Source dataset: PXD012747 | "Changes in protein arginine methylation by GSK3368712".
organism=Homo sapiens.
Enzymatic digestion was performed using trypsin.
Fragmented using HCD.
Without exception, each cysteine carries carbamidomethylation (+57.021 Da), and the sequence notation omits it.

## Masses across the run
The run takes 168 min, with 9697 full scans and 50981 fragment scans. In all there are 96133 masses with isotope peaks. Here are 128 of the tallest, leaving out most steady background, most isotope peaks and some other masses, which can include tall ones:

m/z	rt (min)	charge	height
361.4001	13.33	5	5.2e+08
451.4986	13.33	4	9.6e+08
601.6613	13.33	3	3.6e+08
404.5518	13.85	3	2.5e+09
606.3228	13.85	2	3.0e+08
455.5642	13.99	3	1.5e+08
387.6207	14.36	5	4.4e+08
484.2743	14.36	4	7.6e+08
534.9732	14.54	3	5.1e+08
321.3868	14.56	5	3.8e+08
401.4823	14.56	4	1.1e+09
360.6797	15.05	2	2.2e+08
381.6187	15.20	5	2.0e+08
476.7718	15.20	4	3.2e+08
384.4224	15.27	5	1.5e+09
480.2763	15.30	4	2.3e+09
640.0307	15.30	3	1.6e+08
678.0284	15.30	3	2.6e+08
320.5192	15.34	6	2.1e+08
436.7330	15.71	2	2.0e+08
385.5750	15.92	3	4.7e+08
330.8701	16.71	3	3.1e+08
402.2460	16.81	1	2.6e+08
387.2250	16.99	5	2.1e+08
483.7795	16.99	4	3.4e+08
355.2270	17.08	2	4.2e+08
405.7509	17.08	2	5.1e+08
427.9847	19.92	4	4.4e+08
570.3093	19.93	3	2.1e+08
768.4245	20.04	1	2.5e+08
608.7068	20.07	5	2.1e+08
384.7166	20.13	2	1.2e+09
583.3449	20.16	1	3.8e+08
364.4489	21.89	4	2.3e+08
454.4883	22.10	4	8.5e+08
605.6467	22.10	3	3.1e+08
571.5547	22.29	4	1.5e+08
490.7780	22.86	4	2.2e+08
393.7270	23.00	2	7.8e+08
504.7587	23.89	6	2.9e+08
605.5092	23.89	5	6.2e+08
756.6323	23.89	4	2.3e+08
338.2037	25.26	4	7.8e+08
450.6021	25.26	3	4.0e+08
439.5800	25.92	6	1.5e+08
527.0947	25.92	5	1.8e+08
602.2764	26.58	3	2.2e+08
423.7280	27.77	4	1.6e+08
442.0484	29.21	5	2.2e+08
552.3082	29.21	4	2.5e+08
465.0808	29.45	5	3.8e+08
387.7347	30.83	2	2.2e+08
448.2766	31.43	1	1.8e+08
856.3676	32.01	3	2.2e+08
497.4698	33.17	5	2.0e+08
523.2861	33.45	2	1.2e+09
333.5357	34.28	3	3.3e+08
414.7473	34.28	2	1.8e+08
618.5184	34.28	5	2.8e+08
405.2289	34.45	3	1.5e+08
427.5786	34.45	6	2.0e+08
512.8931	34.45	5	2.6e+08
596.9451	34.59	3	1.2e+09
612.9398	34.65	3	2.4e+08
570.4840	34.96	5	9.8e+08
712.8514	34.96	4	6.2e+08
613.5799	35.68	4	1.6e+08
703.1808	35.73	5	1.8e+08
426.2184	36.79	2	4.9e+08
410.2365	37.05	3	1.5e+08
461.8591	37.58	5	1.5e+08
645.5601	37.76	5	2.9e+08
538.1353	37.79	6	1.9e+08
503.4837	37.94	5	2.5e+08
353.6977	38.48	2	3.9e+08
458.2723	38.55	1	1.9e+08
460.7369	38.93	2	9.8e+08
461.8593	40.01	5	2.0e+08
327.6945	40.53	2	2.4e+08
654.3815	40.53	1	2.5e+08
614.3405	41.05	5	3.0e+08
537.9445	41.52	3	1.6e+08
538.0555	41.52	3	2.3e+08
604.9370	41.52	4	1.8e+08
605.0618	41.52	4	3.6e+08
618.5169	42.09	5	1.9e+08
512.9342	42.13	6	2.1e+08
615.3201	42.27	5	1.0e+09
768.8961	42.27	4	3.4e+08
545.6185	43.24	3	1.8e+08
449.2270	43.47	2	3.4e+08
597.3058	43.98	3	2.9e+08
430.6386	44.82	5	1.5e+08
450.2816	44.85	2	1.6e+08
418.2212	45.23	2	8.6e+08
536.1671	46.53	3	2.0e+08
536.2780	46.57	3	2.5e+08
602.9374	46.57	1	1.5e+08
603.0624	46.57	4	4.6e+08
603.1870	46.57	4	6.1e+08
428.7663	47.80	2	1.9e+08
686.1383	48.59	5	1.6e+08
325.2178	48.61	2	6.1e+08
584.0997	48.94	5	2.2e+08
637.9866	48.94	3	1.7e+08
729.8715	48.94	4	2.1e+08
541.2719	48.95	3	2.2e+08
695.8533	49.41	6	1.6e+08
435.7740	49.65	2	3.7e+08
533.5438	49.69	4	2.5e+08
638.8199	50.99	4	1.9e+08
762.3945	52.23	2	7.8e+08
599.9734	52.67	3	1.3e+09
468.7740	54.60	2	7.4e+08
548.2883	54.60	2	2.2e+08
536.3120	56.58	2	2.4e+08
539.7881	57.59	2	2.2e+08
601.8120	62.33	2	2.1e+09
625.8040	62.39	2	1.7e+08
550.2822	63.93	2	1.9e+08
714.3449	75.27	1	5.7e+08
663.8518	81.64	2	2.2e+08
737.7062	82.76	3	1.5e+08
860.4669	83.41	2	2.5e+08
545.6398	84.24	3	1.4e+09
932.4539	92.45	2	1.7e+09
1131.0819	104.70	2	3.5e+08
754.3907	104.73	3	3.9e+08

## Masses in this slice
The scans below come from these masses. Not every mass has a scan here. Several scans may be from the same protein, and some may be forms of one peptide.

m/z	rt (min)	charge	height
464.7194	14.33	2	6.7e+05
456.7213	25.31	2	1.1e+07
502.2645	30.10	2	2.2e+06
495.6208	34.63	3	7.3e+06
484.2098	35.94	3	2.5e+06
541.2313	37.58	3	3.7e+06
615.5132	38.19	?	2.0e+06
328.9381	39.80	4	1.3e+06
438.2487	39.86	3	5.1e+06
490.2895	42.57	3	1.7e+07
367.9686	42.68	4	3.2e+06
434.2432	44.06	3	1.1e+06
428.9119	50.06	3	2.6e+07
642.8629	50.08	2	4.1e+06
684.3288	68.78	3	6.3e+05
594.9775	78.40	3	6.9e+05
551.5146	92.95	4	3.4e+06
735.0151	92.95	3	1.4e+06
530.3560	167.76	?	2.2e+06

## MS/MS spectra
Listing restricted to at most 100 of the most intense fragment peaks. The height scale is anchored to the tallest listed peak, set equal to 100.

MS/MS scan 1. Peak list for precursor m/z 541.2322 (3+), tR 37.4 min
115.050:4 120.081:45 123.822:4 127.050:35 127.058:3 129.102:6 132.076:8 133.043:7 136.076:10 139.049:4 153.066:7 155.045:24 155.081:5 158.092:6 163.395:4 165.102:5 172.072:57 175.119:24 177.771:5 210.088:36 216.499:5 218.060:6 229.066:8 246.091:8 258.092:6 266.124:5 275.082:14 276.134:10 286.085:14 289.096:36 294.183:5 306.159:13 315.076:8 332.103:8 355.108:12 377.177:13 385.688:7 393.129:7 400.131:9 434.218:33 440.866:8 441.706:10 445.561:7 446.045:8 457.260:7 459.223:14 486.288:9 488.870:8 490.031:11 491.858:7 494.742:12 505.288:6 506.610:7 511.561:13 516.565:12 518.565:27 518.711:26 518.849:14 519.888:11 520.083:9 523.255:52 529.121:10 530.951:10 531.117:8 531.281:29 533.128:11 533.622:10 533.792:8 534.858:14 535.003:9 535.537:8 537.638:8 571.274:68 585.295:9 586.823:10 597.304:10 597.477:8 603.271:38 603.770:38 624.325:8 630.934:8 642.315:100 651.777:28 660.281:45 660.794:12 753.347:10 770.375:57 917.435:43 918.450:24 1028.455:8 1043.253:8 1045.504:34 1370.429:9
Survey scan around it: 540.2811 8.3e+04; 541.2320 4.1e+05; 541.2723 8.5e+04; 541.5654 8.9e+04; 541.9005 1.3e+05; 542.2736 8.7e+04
Assigned peaks: 120.08 -> F immonium, 133.04 -> C(cam) immonium, 155.05 -> b2-NH3+, 158.09 -> y1-NH3+, 172.07 -> b2+, 175.12 -> y1+, 218.06 -> int. CG, 246.09 -> int. NM, 266.12 -> int. HQ, 275.08 -> int. NC, 276.13 -> int. FQ, 286.09 -> b3-NH3+, 289.10 -> int. CGA, 306.16 -> y2+, 332.10 -> int. NCG, 377.18 -> y6-NH3++, 385.69 -> y6++, 400.13 -> b4-NH3+, 434.22 -> y3+, 459.22 -> y7++, 494.74 -> y8++, 523.26 -> y9++, 571.27 -> y4+, 603.27 -> y10++, 603.77 -> y10++ iso1, 642.32 -> y5+, 651.78 -> y11-NH3++, 660.28 -> y11++, 753.35 -> y6-NH3+, 770.38 -> y6+, 917.44 -> y7+, 1028.46 -> y9-NH3+, 1045.50 -> y9+
Best match: GNMNCGAFQAHQMR - 0.99
Source protein: E3 ubiquitin-protein ligase TRIM33 (TRIM33, Q9UPN9)

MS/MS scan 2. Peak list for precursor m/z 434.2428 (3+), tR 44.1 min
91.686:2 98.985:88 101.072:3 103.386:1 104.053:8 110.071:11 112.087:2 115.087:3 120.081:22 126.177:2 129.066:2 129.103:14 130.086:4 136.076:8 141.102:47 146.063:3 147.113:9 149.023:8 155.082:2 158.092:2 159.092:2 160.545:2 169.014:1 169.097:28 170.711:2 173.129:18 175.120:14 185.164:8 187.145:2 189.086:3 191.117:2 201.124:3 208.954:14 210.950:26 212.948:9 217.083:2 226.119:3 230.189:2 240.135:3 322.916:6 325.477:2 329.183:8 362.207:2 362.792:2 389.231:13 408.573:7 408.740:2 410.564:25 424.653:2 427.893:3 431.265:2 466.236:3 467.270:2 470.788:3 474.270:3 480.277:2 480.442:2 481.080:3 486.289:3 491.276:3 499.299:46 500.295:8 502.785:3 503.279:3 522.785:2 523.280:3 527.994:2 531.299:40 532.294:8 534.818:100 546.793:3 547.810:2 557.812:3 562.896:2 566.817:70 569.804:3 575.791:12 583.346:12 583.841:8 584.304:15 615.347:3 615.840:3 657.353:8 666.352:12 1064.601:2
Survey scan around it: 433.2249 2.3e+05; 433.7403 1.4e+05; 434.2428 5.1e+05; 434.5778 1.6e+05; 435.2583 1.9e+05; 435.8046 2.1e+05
Assigned peaks: 104.05 -> M immonium, 112.09 -> R-NH3 immonium, 141.10 -> a2+, 158.09 -> y1-NH3+, 169.10 -> b2+, 175.12 -> y1+, 226.12 -> int. PAG, 240.14 -> b3+, 410.56 -> y12+++, 470.79 -> y9-CH4SO++, 474.27 -> y8++, 499.30 -> y10-CH4SO++, 502.79 -> y9++, 522.79 -> y10-NH3++, 531.30 -> y10++, 534.82 -> y11-CH4SO++, 557.81 -> y11-H2O++, 566.82 -> y11++, 583.35 -> y12-CH4SO++, 615.35 -> y12++
Best match: APAGGSLGR[Dimethyl]ALM[Oxidation]R - 0.80 or another sequence or form - 0.20
Source protein: Large subunit GTPase 1 homolog (LSG1, Q9H089), if the peptide is right

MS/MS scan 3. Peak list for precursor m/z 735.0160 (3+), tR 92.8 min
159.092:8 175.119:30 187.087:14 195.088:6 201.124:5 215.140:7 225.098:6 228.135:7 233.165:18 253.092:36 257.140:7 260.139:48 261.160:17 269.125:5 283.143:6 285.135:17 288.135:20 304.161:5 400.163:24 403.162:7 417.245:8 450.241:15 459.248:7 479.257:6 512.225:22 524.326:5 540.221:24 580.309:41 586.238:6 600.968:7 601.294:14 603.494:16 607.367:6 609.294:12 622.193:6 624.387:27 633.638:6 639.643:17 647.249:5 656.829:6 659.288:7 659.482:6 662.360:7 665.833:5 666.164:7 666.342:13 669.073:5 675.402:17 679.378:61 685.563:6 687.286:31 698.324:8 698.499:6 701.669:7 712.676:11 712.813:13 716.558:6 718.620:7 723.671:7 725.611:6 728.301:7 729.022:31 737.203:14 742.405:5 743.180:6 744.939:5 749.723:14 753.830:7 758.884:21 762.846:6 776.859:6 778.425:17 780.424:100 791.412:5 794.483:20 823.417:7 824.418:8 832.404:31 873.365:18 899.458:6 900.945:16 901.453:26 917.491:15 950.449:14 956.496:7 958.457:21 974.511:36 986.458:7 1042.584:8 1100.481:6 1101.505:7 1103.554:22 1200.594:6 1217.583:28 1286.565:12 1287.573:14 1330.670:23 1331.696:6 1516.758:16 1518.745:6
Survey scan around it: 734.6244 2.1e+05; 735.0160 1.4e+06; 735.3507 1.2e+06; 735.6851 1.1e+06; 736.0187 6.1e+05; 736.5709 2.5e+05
Assigned peaks: 159.09 -> W immonium, 175.12 -> y1+, 195.09 -> int. GH, 201.12 -> int. TV, 225.10 -> int. DH-CO, 228.14 -> int. LN, 253.09 -> int. DH, 257.14 -> int. HF-CO, 260.14 -> a2+, 285.14 -> int. HF, 288.14 -> b2+, 304.16 -> y2+, 400.16 -> int. DHF, 403.16 -> b3+, 417.25 -> y3+, 450.24 -> y7-H2O++, 459.25 -> y7++, 512.23 -> a4+, 540.22 -> b4+, 580.31 -> y4+, 586.24 -> int. WDHF, 600.97 -> y14+++, 609.29 -> y10++, 656.83 -> y11-H2O++, 662.36 -> y5-NH3+, 665.83 -> y11++, 679.38 -> y5+, 687.29 -> b5+, 729.02 -> prec-H2O+++, 753.83 -> b12-H2O++, 758.88 -> y12++, 762.85 -> b12++, 780.42 -> y6+, 823.42 -> y13-H2O++, 832.40 -> y13++, 873.37 -> b6+, 899.46 -> y7-H2O+, 900.95 -> y14++, 901.45 -> y14++ iso1, 917.49 -> y7+, 950.45 -> b15++, 956.50 -> y8-H2O+, 958.46 -> y15++, 974.51 -> y8+, 986.46 -> b7+, 1100.48 -> b8+, 1103.55 -> y9+, 1217.58 -> y10+, 1286.57 -> b10+, 1287.57 -> b10+ iso1, 1330.67 -> y11+, 1516.76 -> y12+
Best match: TWDHFWLNEGHTVYLER - 0.99
Source protein: Leukotriene A-4 hydrolase (LTA4H, P09960)

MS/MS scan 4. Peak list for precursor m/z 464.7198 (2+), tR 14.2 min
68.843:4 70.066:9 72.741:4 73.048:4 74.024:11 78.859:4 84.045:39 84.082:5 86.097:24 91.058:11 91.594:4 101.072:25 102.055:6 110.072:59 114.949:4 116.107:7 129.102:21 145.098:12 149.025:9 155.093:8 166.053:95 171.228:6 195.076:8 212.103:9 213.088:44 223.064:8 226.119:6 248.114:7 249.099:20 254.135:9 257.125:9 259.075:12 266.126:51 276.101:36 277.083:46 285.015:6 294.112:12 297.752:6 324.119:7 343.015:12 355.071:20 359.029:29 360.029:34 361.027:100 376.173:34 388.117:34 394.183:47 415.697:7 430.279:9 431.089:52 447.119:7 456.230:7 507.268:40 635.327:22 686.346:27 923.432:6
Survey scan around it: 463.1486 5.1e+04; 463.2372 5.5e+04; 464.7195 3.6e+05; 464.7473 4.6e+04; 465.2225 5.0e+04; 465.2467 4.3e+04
Assigned peaks: 84.05 -> Q-NH3 immonium, 86.10 -> L/I immonium, 101.07 -> Q immonium, 102.06 -> y1-CH4SO+, 110.07 -> H immonium, 166.05 -> y1+, 248.11 -> b2-H2O+, 249.10 -> b2-NH3+, 254.14 -> b4++, 257.13 -> int. QQ, 266.13 -> b2+, 276.10 -> y2-H2O+, 277.08 -> y2-NH3+, 294.11 -> y2+, 376.17 -> b3-H2O+, 394.18 -> b3+, 507.27 -> b4+, 635.33 -> b5+
Best match: HQQLQQM[Oxidation] - 0.99
Source protein: E3 ubiquitin-protein ligase TRIM33 (TRIM33, Q9UPN9)

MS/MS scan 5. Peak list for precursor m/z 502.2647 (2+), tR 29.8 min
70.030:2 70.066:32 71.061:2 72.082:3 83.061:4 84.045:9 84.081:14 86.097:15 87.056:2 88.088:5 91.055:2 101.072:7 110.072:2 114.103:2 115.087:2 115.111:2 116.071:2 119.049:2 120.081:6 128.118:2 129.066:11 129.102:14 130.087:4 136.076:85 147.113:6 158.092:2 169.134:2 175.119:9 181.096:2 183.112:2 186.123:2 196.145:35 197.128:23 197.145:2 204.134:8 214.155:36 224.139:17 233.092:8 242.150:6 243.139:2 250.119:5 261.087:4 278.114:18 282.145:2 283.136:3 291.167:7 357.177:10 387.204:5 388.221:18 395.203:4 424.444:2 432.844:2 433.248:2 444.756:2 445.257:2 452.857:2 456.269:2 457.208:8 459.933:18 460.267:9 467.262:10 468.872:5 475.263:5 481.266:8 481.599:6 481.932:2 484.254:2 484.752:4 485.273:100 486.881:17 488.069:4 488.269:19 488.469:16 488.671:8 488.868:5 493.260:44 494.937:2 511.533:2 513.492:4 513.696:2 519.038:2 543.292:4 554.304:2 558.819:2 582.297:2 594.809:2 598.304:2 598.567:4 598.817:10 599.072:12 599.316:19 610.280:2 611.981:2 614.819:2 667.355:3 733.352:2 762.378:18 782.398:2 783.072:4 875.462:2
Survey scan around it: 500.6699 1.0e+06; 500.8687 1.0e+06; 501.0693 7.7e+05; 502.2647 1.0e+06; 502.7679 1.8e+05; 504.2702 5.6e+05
Assigned peaks: 70.07 -> P immonium, 84.05 -> Q-NH3 immonium, 84.08 -> K-NH3 immonium, 86.10 -> L/I immonium, 87.06 -> N immonium, 101.07 -> a1+, 129.10 -> y1-H2O+, 130.09 -> y1-NH3+, 136.08 -> Y immonium, 147.11 -> y1+, 186.12 -> y2-H2O+, 204.13 -> y2+, 214.16 -> a2+, 224.14 -> b2-H2O+, 242.15 -> b2+, 243.14 -> y5++, 250.12 -> int. YN-CO, 278.11 -> int. YN, 282.15 -> int. PPS, 291.17 -> y3+, 387.20 -> b3-H2O+, 388.22 -> y4+, 467.26 -> y5-H2O+, 485.27 -> y5+, 493.26 -> prec-H2O++, 598.30 -> b5-H2O+, 599.32 -> y6+, 762.38 -> y7+, 875.46 -> y8+
Best match: QIYNPPSGK - 0.99
Source protein: Apoptosis inhibitor 5 (API5, Q9BZZ5)

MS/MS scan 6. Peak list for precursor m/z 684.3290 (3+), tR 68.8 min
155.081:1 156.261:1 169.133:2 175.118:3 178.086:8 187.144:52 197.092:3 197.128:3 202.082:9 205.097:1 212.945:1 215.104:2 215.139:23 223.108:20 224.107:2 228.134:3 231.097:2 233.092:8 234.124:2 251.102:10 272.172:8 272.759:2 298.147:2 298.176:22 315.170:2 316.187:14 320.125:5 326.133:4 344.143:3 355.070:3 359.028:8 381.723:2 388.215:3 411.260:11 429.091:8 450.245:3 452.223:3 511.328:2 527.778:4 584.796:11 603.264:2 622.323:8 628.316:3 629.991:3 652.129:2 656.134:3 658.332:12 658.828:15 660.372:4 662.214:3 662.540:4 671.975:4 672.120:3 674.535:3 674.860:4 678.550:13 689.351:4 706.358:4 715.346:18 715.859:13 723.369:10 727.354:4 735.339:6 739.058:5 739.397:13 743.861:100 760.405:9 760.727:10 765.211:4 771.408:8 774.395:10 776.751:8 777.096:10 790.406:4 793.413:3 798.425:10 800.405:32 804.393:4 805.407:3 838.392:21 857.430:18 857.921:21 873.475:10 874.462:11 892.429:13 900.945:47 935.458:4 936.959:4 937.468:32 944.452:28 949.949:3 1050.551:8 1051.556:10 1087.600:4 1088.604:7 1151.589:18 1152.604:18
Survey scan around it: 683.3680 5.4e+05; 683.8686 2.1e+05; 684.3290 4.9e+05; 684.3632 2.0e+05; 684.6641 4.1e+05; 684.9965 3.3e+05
Assigned peaks: 175.12 -> y1+, 223.11 -> a2+, 233.09 -> b2-H2O+, 251.10 -> b2+, 320.13 -> b3-H2O+, 381.72 -> y6++, 450.25 -> y4+, 527.78 -> y8++, 584.80 -> y9++, 658.33 -> y10++, 658.83 -> y10++ iso1, 706.36 -> y11-H2O++, 715.35 -> y11++, 735.34 -> y12-NH3++, 743.86 -> y12++, 800.41 -> y13++, 857.43 -> y14++, 873.48 -> y7-H2O+, 874.46 -> y7-NH3+, 892.43 -> y15-NH3++, 900.95 -> y15++, 935.46 -> y16-H2O++, 944.45 -> y16++
Best match: YSSNLGNFNYEQR[Dimethyl]GAFR - 0.85 or another sequence or form - 0.15
Source protein: Apoptosis inhibitor 5 (API5, Q9BZZ5)

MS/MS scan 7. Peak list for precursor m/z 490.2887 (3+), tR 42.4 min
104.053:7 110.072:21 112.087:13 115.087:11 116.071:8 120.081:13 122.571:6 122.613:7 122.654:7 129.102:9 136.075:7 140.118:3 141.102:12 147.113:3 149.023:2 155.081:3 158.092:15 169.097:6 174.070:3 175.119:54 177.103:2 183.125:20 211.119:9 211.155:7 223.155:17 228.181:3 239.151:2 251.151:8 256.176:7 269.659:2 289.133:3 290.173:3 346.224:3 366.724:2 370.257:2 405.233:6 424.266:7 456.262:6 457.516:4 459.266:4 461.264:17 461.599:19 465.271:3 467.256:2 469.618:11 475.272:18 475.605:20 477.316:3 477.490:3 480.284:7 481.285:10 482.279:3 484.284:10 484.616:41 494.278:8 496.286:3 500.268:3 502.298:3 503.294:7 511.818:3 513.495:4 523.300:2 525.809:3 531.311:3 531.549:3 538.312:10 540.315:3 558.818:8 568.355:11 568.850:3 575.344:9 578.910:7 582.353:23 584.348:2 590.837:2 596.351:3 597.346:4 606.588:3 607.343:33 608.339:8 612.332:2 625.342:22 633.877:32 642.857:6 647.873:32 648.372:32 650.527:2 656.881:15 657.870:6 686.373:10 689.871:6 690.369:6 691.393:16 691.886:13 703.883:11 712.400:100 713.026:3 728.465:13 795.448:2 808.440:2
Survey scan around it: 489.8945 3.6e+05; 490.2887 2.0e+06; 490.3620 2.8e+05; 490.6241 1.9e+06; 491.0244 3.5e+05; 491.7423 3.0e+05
Assigned peaks: 104.05 -> M immonium, 112.09 -> R-NH3 immonium, 120.08 -> b2-NH3++, 158.09 -> y1-NH3+, 175.12 -> y1+, 228.18 -> a2+, 239.15 -> b2-NH3+, 256.18 -> b2+, 269.66 -> b6++, 289.13 -> y2-NH3+, 405.23 -> y12+++, 424.27 -> b4+, 481.29 -> b5+, 484.28 -> prec-H2O+++, 484.62 -> prec-NH3+++, 523.30 -> y10++, 525.81 -> b11++, 538.31 -> b6+, 558.82 -> y11++, 582.35 -> b12++, 597.35 -> a7+, 607.34 -> y12++, 625.34 -> b7+, 642.86 -> y13++, 647.87 -> b13++, 648.37 -> b13++ iso1, 795.45 -> b9+
Best match: R[Dimethyl]APAGGSLGR[Dimethyl]ALMR - 0.85 or another sequence or form - 0.15
Source protein: Large subunit GTPase 1 homolog (LSG1, Q9H089)

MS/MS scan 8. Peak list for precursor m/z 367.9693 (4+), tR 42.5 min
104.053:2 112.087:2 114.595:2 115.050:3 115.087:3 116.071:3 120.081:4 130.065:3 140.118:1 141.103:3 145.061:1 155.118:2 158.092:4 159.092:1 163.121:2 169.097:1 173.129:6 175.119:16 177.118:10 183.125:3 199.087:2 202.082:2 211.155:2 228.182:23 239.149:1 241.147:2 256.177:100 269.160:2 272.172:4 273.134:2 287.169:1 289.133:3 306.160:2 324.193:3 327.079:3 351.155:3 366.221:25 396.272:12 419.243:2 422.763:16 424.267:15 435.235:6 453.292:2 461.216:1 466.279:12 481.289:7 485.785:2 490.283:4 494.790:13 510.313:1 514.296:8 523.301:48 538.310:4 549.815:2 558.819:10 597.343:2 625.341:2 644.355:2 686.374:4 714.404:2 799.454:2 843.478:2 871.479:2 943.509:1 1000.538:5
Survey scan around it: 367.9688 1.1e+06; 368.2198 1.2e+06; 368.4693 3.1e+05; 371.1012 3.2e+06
The same neutral mass as scan 7, in a different charge state and at about the same time. Recurring here: scan 7's b2+, b4+, b5+, b6+, b7+, y1+, y10++ and y11++.
Assigned peaks: 104.05 -> M immonium, 112.09 -> R-NH3 immonium, 115.05 -> int. GG, 120.08 -> b2-NH3++, 141.10 -> int. AP-CO, 145.06 -> int. GS, 158.09 -> y1-NH3+, 169.10 -> int. AP, 175.12 -> y1+, 177.12 -> b3++, 202.08 -> int. GGS, 228.18 -> a2+, 239.15 -> b2-NH3+, 241.15 -> b5++, 256.18 -> b2+, 289.13 -> y2-NH3+, 306.16 -> y2+, 366.22 -> y6++, 396.27 -> a4+, 419.24 -> y3+, 422.76 -> y7++, 424.27 -> b4+, 453.29 -> a5+, 466.28 -> y8++, 481.29 -> b5+, 485.79 -> y9-H2O++, 490.28 -> y4+, 494.79 -> y9++, 510.31 -> a6+, 514.30 -> y10-H2O++, 523.30 -> y10++, 538.31 -> b6+, 549.82 -> y11-H2O++, 558.82 -> y11++, 597.34 -> a7+, 625.34 -> b7+, 714.40 -> y6-NH3+
Best match: R[Dimethyl]APAGGSLGR[Dimethyl]ALMR - 0.90
Source protein: Large subunit GTPase 1 homolog (LSG1, Q9H089)

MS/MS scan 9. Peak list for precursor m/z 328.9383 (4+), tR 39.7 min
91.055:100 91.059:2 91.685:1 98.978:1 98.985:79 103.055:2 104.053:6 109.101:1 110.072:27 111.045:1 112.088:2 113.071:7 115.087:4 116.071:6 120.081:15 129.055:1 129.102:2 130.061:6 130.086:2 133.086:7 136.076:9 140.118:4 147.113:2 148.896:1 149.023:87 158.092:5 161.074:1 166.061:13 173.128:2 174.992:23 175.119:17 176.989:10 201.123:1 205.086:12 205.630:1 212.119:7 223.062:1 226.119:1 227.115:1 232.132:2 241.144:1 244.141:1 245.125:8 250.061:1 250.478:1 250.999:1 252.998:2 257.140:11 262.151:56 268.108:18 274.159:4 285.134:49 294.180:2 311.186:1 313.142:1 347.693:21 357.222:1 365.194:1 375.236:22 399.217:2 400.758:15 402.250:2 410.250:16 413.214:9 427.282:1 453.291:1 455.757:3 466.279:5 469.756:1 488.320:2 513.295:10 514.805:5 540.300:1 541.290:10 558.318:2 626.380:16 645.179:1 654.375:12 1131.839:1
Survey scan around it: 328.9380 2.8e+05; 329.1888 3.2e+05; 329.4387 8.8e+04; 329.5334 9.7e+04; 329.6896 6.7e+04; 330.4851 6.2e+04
Assigned peaks: 104.05 -> M immonium, 110.07 -> H immonium, 112.09 -> R-NH3 immonium, 120.08 -> F immonium, 158.09 -> y1-NH3+, 175.12 -> y1+, 232.13 -> b5+++, 244.14 -> y2-H2O+, 245.13 -> y2-NH3+, 257.14 -> a2+, 262.15 -> y2+, 285.13 -> b2+, 311.19 -> y7+++, 347.69 -> b5++, 357.22 -> y3-H2O+, 375.24 -> y3+, 402.25 -> y6++, 410.25 -> int. PQR[Dimethyl], 413.21 -> b6++, 466.28 -> y7++, 469.76 -> b7++, 488.32 -> y4+, 514.81 -> y8++, 541.29 -> int. PQR[Dimethyl]M, 654.38 -> int. PQR[Dimethyl]MI
Best match: FHPQR[Dimethyl]MIISR - 0.90
Source protein: Nuclear pore complex-interacting protein family member B11 (NPIPB11, E5RHQ5) (or a close relative)

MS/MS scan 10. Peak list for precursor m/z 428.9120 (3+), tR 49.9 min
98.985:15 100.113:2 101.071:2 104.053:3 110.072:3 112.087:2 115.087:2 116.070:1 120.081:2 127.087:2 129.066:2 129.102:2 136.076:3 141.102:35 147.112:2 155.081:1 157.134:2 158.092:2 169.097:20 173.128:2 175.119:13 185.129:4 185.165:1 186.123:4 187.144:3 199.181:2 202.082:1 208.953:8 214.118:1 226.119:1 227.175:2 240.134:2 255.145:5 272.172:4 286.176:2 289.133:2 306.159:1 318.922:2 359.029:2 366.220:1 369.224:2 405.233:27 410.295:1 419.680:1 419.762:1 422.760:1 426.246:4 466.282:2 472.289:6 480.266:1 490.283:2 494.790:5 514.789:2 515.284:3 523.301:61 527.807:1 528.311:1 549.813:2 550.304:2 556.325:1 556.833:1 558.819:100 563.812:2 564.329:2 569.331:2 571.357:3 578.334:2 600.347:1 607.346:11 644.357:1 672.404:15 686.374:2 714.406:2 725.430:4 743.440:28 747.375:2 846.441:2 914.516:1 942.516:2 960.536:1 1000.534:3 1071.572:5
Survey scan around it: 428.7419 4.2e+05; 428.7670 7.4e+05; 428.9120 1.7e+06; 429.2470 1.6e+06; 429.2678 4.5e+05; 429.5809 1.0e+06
Relative to scan 7, the neutral mass is about 184.13 Da lighter. The peaks in common include scan 7's y1+, y10++, y11++, y12++ and y12+++. Moved by the same mass: that scan's b4+ to 240.13 (b3+ here).
Assigned peaks: 101.07 -> int. AG-CO, 104.05 -> M immonium, 112.09 -> R-NH3 immonium, 129.07 -> int. AG, 141.10 -> a2+, 157.13 -> int. AL-CO, 158.09 -> y1-NH3+, 169.10 -> b2+, 175.12 -> y1+, 185.13 -> int. AL, 202.08 -> int. GGS, 226.12 -> int. PAG, 240.13 -> b3+, 289.13 -> y2-NH3+, 306.16 -> y2+, 366.22 -> y6++, 405.23 -> y12+++, 422.76 -> y7++, 466.28 -> y8++, 490.28 -> y4+, 494.79 -> y9++, 514.79 -> y10-NH3++, 523.30 -> y10++, 549.81 -> y11-H2O++, 550.30 -> y11-NH3++, 558.82 -> y11++, 607.35 -> y12++, 714.41 -> y6-NH3+, 914.52 -> y8-NH3+
Best match: APAGGSLGR[Dimethyl]ALMR - 0.85 or another sequence or form - 0.15
Source protein: Large subunit GTPase 1 homolog (LSG1, Q9H089)

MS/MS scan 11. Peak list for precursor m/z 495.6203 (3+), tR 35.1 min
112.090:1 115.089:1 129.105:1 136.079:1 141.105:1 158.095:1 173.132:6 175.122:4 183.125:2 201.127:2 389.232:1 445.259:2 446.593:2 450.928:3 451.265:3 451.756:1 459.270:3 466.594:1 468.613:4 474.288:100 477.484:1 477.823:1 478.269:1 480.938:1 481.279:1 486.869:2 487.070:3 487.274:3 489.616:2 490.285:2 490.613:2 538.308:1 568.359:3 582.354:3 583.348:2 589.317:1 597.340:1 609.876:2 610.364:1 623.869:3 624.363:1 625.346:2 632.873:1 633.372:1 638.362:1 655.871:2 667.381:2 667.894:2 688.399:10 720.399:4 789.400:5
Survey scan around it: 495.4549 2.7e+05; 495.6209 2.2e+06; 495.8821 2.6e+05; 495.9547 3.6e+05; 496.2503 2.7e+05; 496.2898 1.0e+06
Assigned peaks: 158.10 -> y1-NH3+, 175.12 -> y1+, 474.29 -> prec-CH4SO+++, 481.28 -> b5+, 489.62 -> prec-H2O+++, 490.29 -> b10++, 538.31 -> b6+, 582.35 -> b12++, 625.35 -> b7+, 655.87 -> b13++
Best match: R[Dimethyl]APAGGSLGR[Dimethyl]ALM[Oxidation]R - 0.35 or another sequence or form - 0.65
Source protein: Large subunit GTPase 1 homolog (LSG1, Q9H089), if the peptide is right

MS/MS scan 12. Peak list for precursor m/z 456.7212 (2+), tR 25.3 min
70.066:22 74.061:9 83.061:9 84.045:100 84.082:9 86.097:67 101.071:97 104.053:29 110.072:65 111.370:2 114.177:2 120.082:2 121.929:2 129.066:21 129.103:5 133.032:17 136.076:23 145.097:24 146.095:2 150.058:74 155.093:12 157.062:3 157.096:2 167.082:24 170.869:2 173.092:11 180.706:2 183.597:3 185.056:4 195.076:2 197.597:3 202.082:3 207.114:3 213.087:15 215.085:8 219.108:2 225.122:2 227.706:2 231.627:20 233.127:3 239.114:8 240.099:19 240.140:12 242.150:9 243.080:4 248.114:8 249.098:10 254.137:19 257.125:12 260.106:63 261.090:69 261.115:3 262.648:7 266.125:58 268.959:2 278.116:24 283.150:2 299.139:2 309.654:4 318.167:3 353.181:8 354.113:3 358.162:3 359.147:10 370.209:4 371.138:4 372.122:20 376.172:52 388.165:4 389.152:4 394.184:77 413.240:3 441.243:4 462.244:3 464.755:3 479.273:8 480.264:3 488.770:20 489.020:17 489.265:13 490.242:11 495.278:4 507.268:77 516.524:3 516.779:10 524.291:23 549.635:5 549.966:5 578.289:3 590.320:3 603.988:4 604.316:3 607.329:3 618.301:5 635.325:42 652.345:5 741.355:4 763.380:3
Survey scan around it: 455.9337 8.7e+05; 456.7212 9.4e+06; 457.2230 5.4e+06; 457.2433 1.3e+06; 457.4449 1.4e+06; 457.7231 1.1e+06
Against scan 4, this peptide measures about 16.00 Da lighter. Recurring here: that scan's b2+, b3+, b4+, b4++ and b5+. Moved by the same mass: scan 4's y1+ to 150.06, y2+ to 278.12.
Assigned peaks: 84.05 -> Q-NH3 immonium, 86.10 -> L/I immonium, 101.07 -> Q immonium, 104.05 -> M immonium, 110.07 -> H immonium, 150.06 -> y1+, 242.15 -> int. QL, 248.11 -> b2-H2O+, 249.10 -> b2-NH3+, 254.14 -> b4++, 257.13 -> int. QQ, 260.11 -> y2-H2O+, 261.09 -> y2-NH3+, 266.13 -> b2+, 278.12 -> y2+, 309.65 -> b5-NH3++, 318.17 -> b5++, 370.21 -> int. QQL, 376.17 -> b3-H2O+, 388.17 -> y3-H2O+, 389.15 -> y3-NH3+, 394.18 -> b3+, 479.27 -> a4+, 490.24 -> b4-NH3+, 507.27 -> b4+, 607.33 -> a5+, 618.30 -> b5-NH3+, 635.33 -> b5+, 763.38 -> b6+
Best match: HQQLQQM - 0.95
Source protein: E3 ubiquitin-protein ligase TRIM33 (TRIM33, Q9UPN9)

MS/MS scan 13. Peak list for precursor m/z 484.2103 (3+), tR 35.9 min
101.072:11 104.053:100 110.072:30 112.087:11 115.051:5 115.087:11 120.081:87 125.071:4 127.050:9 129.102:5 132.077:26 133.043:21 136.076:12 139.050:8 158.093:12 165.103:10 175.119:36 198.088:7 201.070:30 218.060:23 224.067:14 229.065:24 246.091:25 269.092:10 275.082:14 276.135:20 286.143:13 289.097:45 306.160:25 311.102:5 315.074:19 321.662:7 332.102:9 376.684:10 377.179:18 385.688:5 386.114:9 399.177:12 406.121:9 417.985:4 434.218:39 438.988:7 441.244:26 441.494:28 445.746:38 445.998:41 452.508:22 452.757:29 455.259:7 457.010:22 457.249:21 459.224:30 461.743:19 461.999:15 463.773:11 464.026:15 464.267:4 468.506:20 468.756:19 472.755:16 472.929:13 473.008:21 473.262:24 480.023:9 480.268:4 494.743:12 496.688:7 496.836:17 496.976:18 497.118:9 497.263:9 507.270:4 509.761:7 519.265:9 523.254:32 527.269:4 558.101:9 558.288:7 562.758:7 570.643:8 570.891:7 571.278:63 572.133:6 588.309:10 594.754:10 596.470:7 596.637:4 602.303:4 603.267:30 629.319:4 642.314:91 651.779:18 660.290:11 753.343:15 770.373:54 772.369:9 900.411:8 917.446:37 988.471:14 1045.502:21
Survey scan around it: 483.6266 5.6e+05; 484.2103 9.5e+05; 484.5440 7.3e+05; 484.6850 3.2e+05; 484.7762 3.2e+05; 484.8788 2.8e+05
Relative to scan 1, the neutral mass is about 171.07 Da lighter. Shared peaks include that scan's y6++, y7+, y7++, y8++, y9+, y9++, y10++ and y11++.
Assigned peaks: 101.07 -> Q immonium, 104.05 -> M immonium, 110.07 -> H immonium, 112.09 -> R-NH3 immonium, 120.08 -> F immonium, 133.04 -> C(cam) immonium, 158.09 -> y1-NH3+, 175.12 -> y1+, 218.06 -> int. CG, 229.07 -> b2-NH3+, 246.09 -> b2+, 275.08 -> int. NC, 276.14 -> int. FQ, 286.14 -> y4++, 289.10 -> int. CGA, 306.16 -> y2+, 321.66 -> y5++, 332.10 -> int. NCG, 377.18 -> y6-NH3++, 385.69 -> y6++, 406.12 -> b3+, 434.22 -> y3+, 459.22 -> y7++, 494.74 -> y8++, 523.25 -> y9++, 571.28 -> y4+, 594.75 -> y10-NH3++, 603.27 -> y10++, 642.31 -> y5+, 651.78 -> y11-NH3++, 660.29 -> y11++, 753.34 -> y6-NH3+, 770.37 -> y6+, 900.41 -> y7-NH3+, 917.45 -> y7+, 988.47 -> y8+, 1045.50 -> y9+
Best match: MNCGAFQAHQMR - 0.99
Source protein: E3 ubiquitin-protein ligase TRIM33 (TRIM33, Q9UPN9)

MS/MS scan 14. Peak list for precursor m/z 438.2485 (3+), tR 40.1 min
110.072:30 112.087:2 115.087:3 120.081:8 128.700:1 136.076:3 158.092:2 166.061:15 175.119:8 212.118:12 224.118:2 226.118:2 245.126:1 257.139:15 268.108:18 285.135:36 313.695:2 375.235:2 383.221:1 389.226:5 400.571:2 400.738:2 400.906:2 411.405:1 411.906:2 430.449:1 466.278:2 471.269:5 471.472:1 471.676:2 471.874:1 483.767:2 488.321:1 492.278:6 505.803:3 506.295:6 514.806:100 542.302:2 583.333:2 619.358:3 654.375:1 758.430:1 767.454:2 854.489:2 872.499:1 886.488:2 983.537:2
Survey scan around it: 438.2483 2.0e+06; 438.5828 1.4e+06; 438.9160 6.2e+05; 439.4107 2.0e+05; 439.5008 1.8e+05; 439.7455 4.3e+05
Same neutral mass as scan 9, at another charge and at about the same time. Shared peaks include scan 9's b2+, y1+, y3+, y4+, y7++ and y8++.
Assigned peaks: 110.07 -> H immonium, 112.09 -> R-NH3 immonium, 120.08 -> F immonium, 158.09 -> y1-NH3+, 175.12 -> y1+, 226.12 -> int. PQ, 245.13 -> y2-NH3+, 257.14 -> a2+, 285.14 -> b2+, 375.24 -> y3+, 389.23 -> y9+++, 466.28 -> y7++, 488.32 -> y4+, 505.80 -> y8-H2O++, 506.30 -> y8-NH3++, 514.81 -> y8++, 583.33 -> y9++, 619.36 -> y5+, 654.38 -> int. PQR[Dimethyl]MI, 767.45 -> int. PQR[Dimethyl]MII
Best match: FHPQR[Dimethyl]MIISR - 0.85 or another sequence or form - 0.15
Source protein: Nuclear pore complex-interacting protein family member B11 (NPIPB11, E5RHQ5) (or a close relative)

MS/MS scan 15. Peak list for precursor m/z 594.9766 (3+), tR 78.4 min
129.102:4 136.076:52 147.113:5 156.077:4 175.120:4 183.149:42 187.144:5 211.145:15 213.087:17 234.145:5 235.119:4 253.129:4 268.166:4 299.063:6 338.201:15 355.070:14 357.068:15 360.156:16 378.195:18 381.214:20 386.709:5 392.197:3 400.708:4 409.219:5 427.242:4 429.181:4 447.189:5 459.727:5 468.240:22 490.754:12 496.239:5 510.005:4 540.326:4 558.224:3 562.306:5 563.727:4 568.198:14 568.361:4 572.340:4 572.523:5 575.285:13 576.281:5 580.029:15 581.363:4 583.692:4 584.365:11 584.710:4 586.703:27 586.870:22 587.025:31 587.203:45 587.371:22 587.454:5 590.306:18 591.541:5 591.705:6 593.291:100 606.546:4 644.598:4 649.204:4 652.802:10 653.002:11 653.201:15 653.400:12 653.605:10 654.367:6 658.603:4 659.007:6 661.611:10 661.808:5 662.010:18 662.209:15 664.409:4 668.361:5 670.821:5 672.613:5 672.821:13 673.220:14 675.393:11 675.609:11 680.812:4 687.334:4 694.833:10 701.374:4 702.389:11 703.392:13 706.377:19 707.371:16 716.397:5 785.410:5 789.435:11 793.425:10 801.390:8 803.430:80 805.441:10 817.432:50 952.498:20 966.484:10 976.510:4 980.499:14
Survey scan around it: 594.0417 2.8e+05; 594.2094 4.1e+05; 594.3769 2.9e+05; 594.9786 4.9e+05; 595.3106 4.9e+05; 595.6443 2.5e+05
Assigned peaks: 129.10 -> y1-H2O+, 136.08 -> Y immonium, 147.11 -> y1+, 234.15 -> y2+, 360.16 -> int. PDF, 381.21 -> y3+, 400.71 -> b7-NH3++, 409.22 -> b7++, 427.24 -> int. GR[Dimethyl]GQ, 447.19 -> int. PDFS, 490.75 -> b8++, 496.24 -> y4+, 562.31 -> a5+, 575.29 -> y5-H2O+, 590.31 -> b5+, 593.29 -> y5+, 675.39 -> a6+, 703.39 -> b6+, 706.38 -> y6+, 789.44 -> a7+, 803.43 -> y7+, 817.43 -> b7+, 952.50 -> a8+, 966.48 -> y8+, 980.50 -> b8+
Best match: YGR[Dimethyl]GQLNYPLPDFSK - 0.85 or another sequence or form - 0.15
Source protein: Microtubule organization protein AKNA (AKNA, Q7Z591)

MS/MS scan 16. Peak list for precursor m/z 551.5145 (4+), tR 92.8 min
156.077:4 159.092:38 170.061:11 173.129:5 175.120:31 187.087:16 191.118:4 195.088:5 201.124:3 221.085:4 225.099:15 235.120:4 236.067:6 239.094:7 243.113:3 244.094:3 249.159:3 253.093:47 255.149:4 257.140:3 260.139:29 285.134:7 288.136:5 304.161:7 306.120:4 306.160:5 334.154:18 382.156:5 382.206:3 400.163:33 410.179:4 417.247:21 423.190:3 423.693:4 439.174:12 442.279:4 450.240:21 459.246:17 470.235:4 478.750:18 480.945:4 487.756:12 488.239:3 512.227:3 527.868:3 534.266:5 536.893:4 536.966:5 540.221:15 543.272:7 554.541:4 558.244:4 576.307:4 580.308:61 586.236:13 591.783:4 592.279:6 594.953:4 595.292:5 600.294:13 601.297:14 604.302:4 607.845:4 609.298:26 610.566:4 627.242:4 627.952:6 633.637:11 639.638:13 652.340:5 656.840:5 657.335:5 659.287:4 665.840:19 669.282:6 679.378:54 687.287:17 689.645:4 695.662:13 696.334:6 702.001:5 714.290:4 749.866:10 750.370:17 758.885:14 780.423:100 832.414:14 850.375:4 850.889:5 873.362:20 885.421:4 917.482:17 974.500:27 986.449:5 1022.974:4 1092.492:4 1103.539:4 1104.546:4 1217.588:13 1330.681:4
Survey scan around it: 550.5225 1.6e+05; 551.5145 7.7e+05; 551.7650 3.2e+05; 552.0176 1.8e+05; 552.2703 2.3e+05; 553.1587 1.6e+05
Same neutral mass as scan 3, in a different charge state and at about the same time. Recurring here: scan 3's y8+, y9+, y10+, y10++, y11+, y11++, y12++ and y13++.
Assigned peaks: 159.09 -> W immonium, 173.13 -> int. TV-CO, 175.12 -> y1+, 195.09 -> int. GH, 201.12 -> int. TV, 225.10 -> int. DH-CO, 244.09 -> int. NE, 253.09 -> int. DH, 257.14 -> int. HF-CO, 260.14 -> a2+, 285.13 -> int. HF, 288.14 -> b2+, 304.16 -> y2+, 306.16 -> int. FW-CO, 334.15 -> int. FW, 382.21 -> y6-NH3++, 400.16 -> int. DHF, 417.25 -> y3+, 439.17 -> int. WDH, 450.24 -> y7-H2O++, 459.25 -> y7++, 478.75 -> y8-H2O++, 487.76 -> y8++, 512.23 -> a4+, 540.22 -> b4+, 543.27 -> y9-H2O++, 580.31 -> y4+, 586.24 -> int. WDHF, 600.29 -> y10-H2O++, 609.30 -> y10++, 656.84 -> y11-H2O++, 657.34 -> y11-NH3++, 665.84 -> y11++, 669.28 -> b5-H2O+, 679.38 -> y5+, 687.29 -> b5+, 749.87 -> y12-H2O++, 750.37 -> y12-NH3++, 758.89 -> y12++, 780.42 -> y6+, 832.41 -> y13++, 873.36 -> b6+, 917.48 -> y7+, 974.50 -> y8+, 986.45 -> b7+, 1103.54 -> y9+, 1104.55 -> y9+ iso1, 1217.59 -> y10+, 1330.68 -> y11+
Best match: TWDHFWLNEGHTVYLER - 0.99
Source protein: Leukotriene A-4 hydrolase (LTA4H, P09960)

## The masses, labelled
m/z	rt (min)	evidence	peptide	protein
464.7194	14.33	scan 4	HQQLQQM[Oxidation]	TRIM33
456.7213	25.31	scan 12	HQQLQQM	TRIM33
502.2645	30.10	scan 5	QIYNPPSGK	API5
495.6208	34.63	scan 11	R[Dimethyl]APAGGSLGR[Dimethyl]ALM[Oxidation]R (only a guess)	LSG1, if the peptide is right
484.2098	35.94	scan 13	MNCGAFQAHQMR	TRIM33
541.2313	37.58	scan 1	GNMNCGAFQAHQMR	TRIM33
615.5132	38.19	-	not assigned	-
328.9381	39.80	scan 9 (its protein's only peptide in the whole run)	FHPQR[Dimethyl]MIISR	NPIPB11 (or a close relative) (rests on one peptide)
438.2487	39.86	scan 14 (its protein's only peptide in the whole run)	FHPQR[Dimethyl]MIISR	NPIPB11 (or a close relative) (rests on one peptide)
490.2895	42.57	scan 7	R[Dimethyl]APAGGSLGR[Dimethyl]ALMR	LSG1
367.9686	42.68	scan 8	R[Dimethyl]APAGGSLGR[Dimethyl]ALMR	LSG1
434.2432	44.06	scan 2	APAGGSLGR[Dimethyl]ALM[Oxidation]R (uncertain)	LSG1, if the peptide is right
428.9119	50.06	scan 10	APAGGSLGR[Dimethyl]ALMR	LSG1
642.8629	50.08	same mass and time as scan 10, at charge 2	APAGGSLGR[Dimethyl]ALMR	LSG1
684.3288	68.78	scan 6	YSSNLGNFNYEQR[Dimethyl]GAFR	API5
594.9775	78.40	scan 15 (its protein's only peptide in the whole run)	YGR[Dimethyl]GQLNYPLPDFSK	AKNA (rests on one peptide)
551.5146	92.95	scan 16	TWDHFWLNEGHTVYLER	LTA4H
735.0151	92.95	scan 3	TWDHFWLNEGHTVYLER	LTA4H
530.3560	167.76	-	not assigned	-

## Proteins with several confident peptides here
- Scans 1, 4, 12 and 13: 3 peptides of E3 ubiquitin-protein ligase TRIM33 (TRIM33, Q9UPN9). These scans cover residues 528-534 and 578-591 of its 1127 residues.
- Scans 5 and 6: 2 peptides of Apoptosis inhibitor 5 (API5, Q9BZZ5). These scans cover residues 479-504 of its 524 residues.
- Scans 7, 8 and 10: 2 peptides of Large subunit GTPase 1 homolog (LSG1, Q9H089). These scans cover residues 5-18 of its 658 residues. Scans 2 and 11 may belong here too.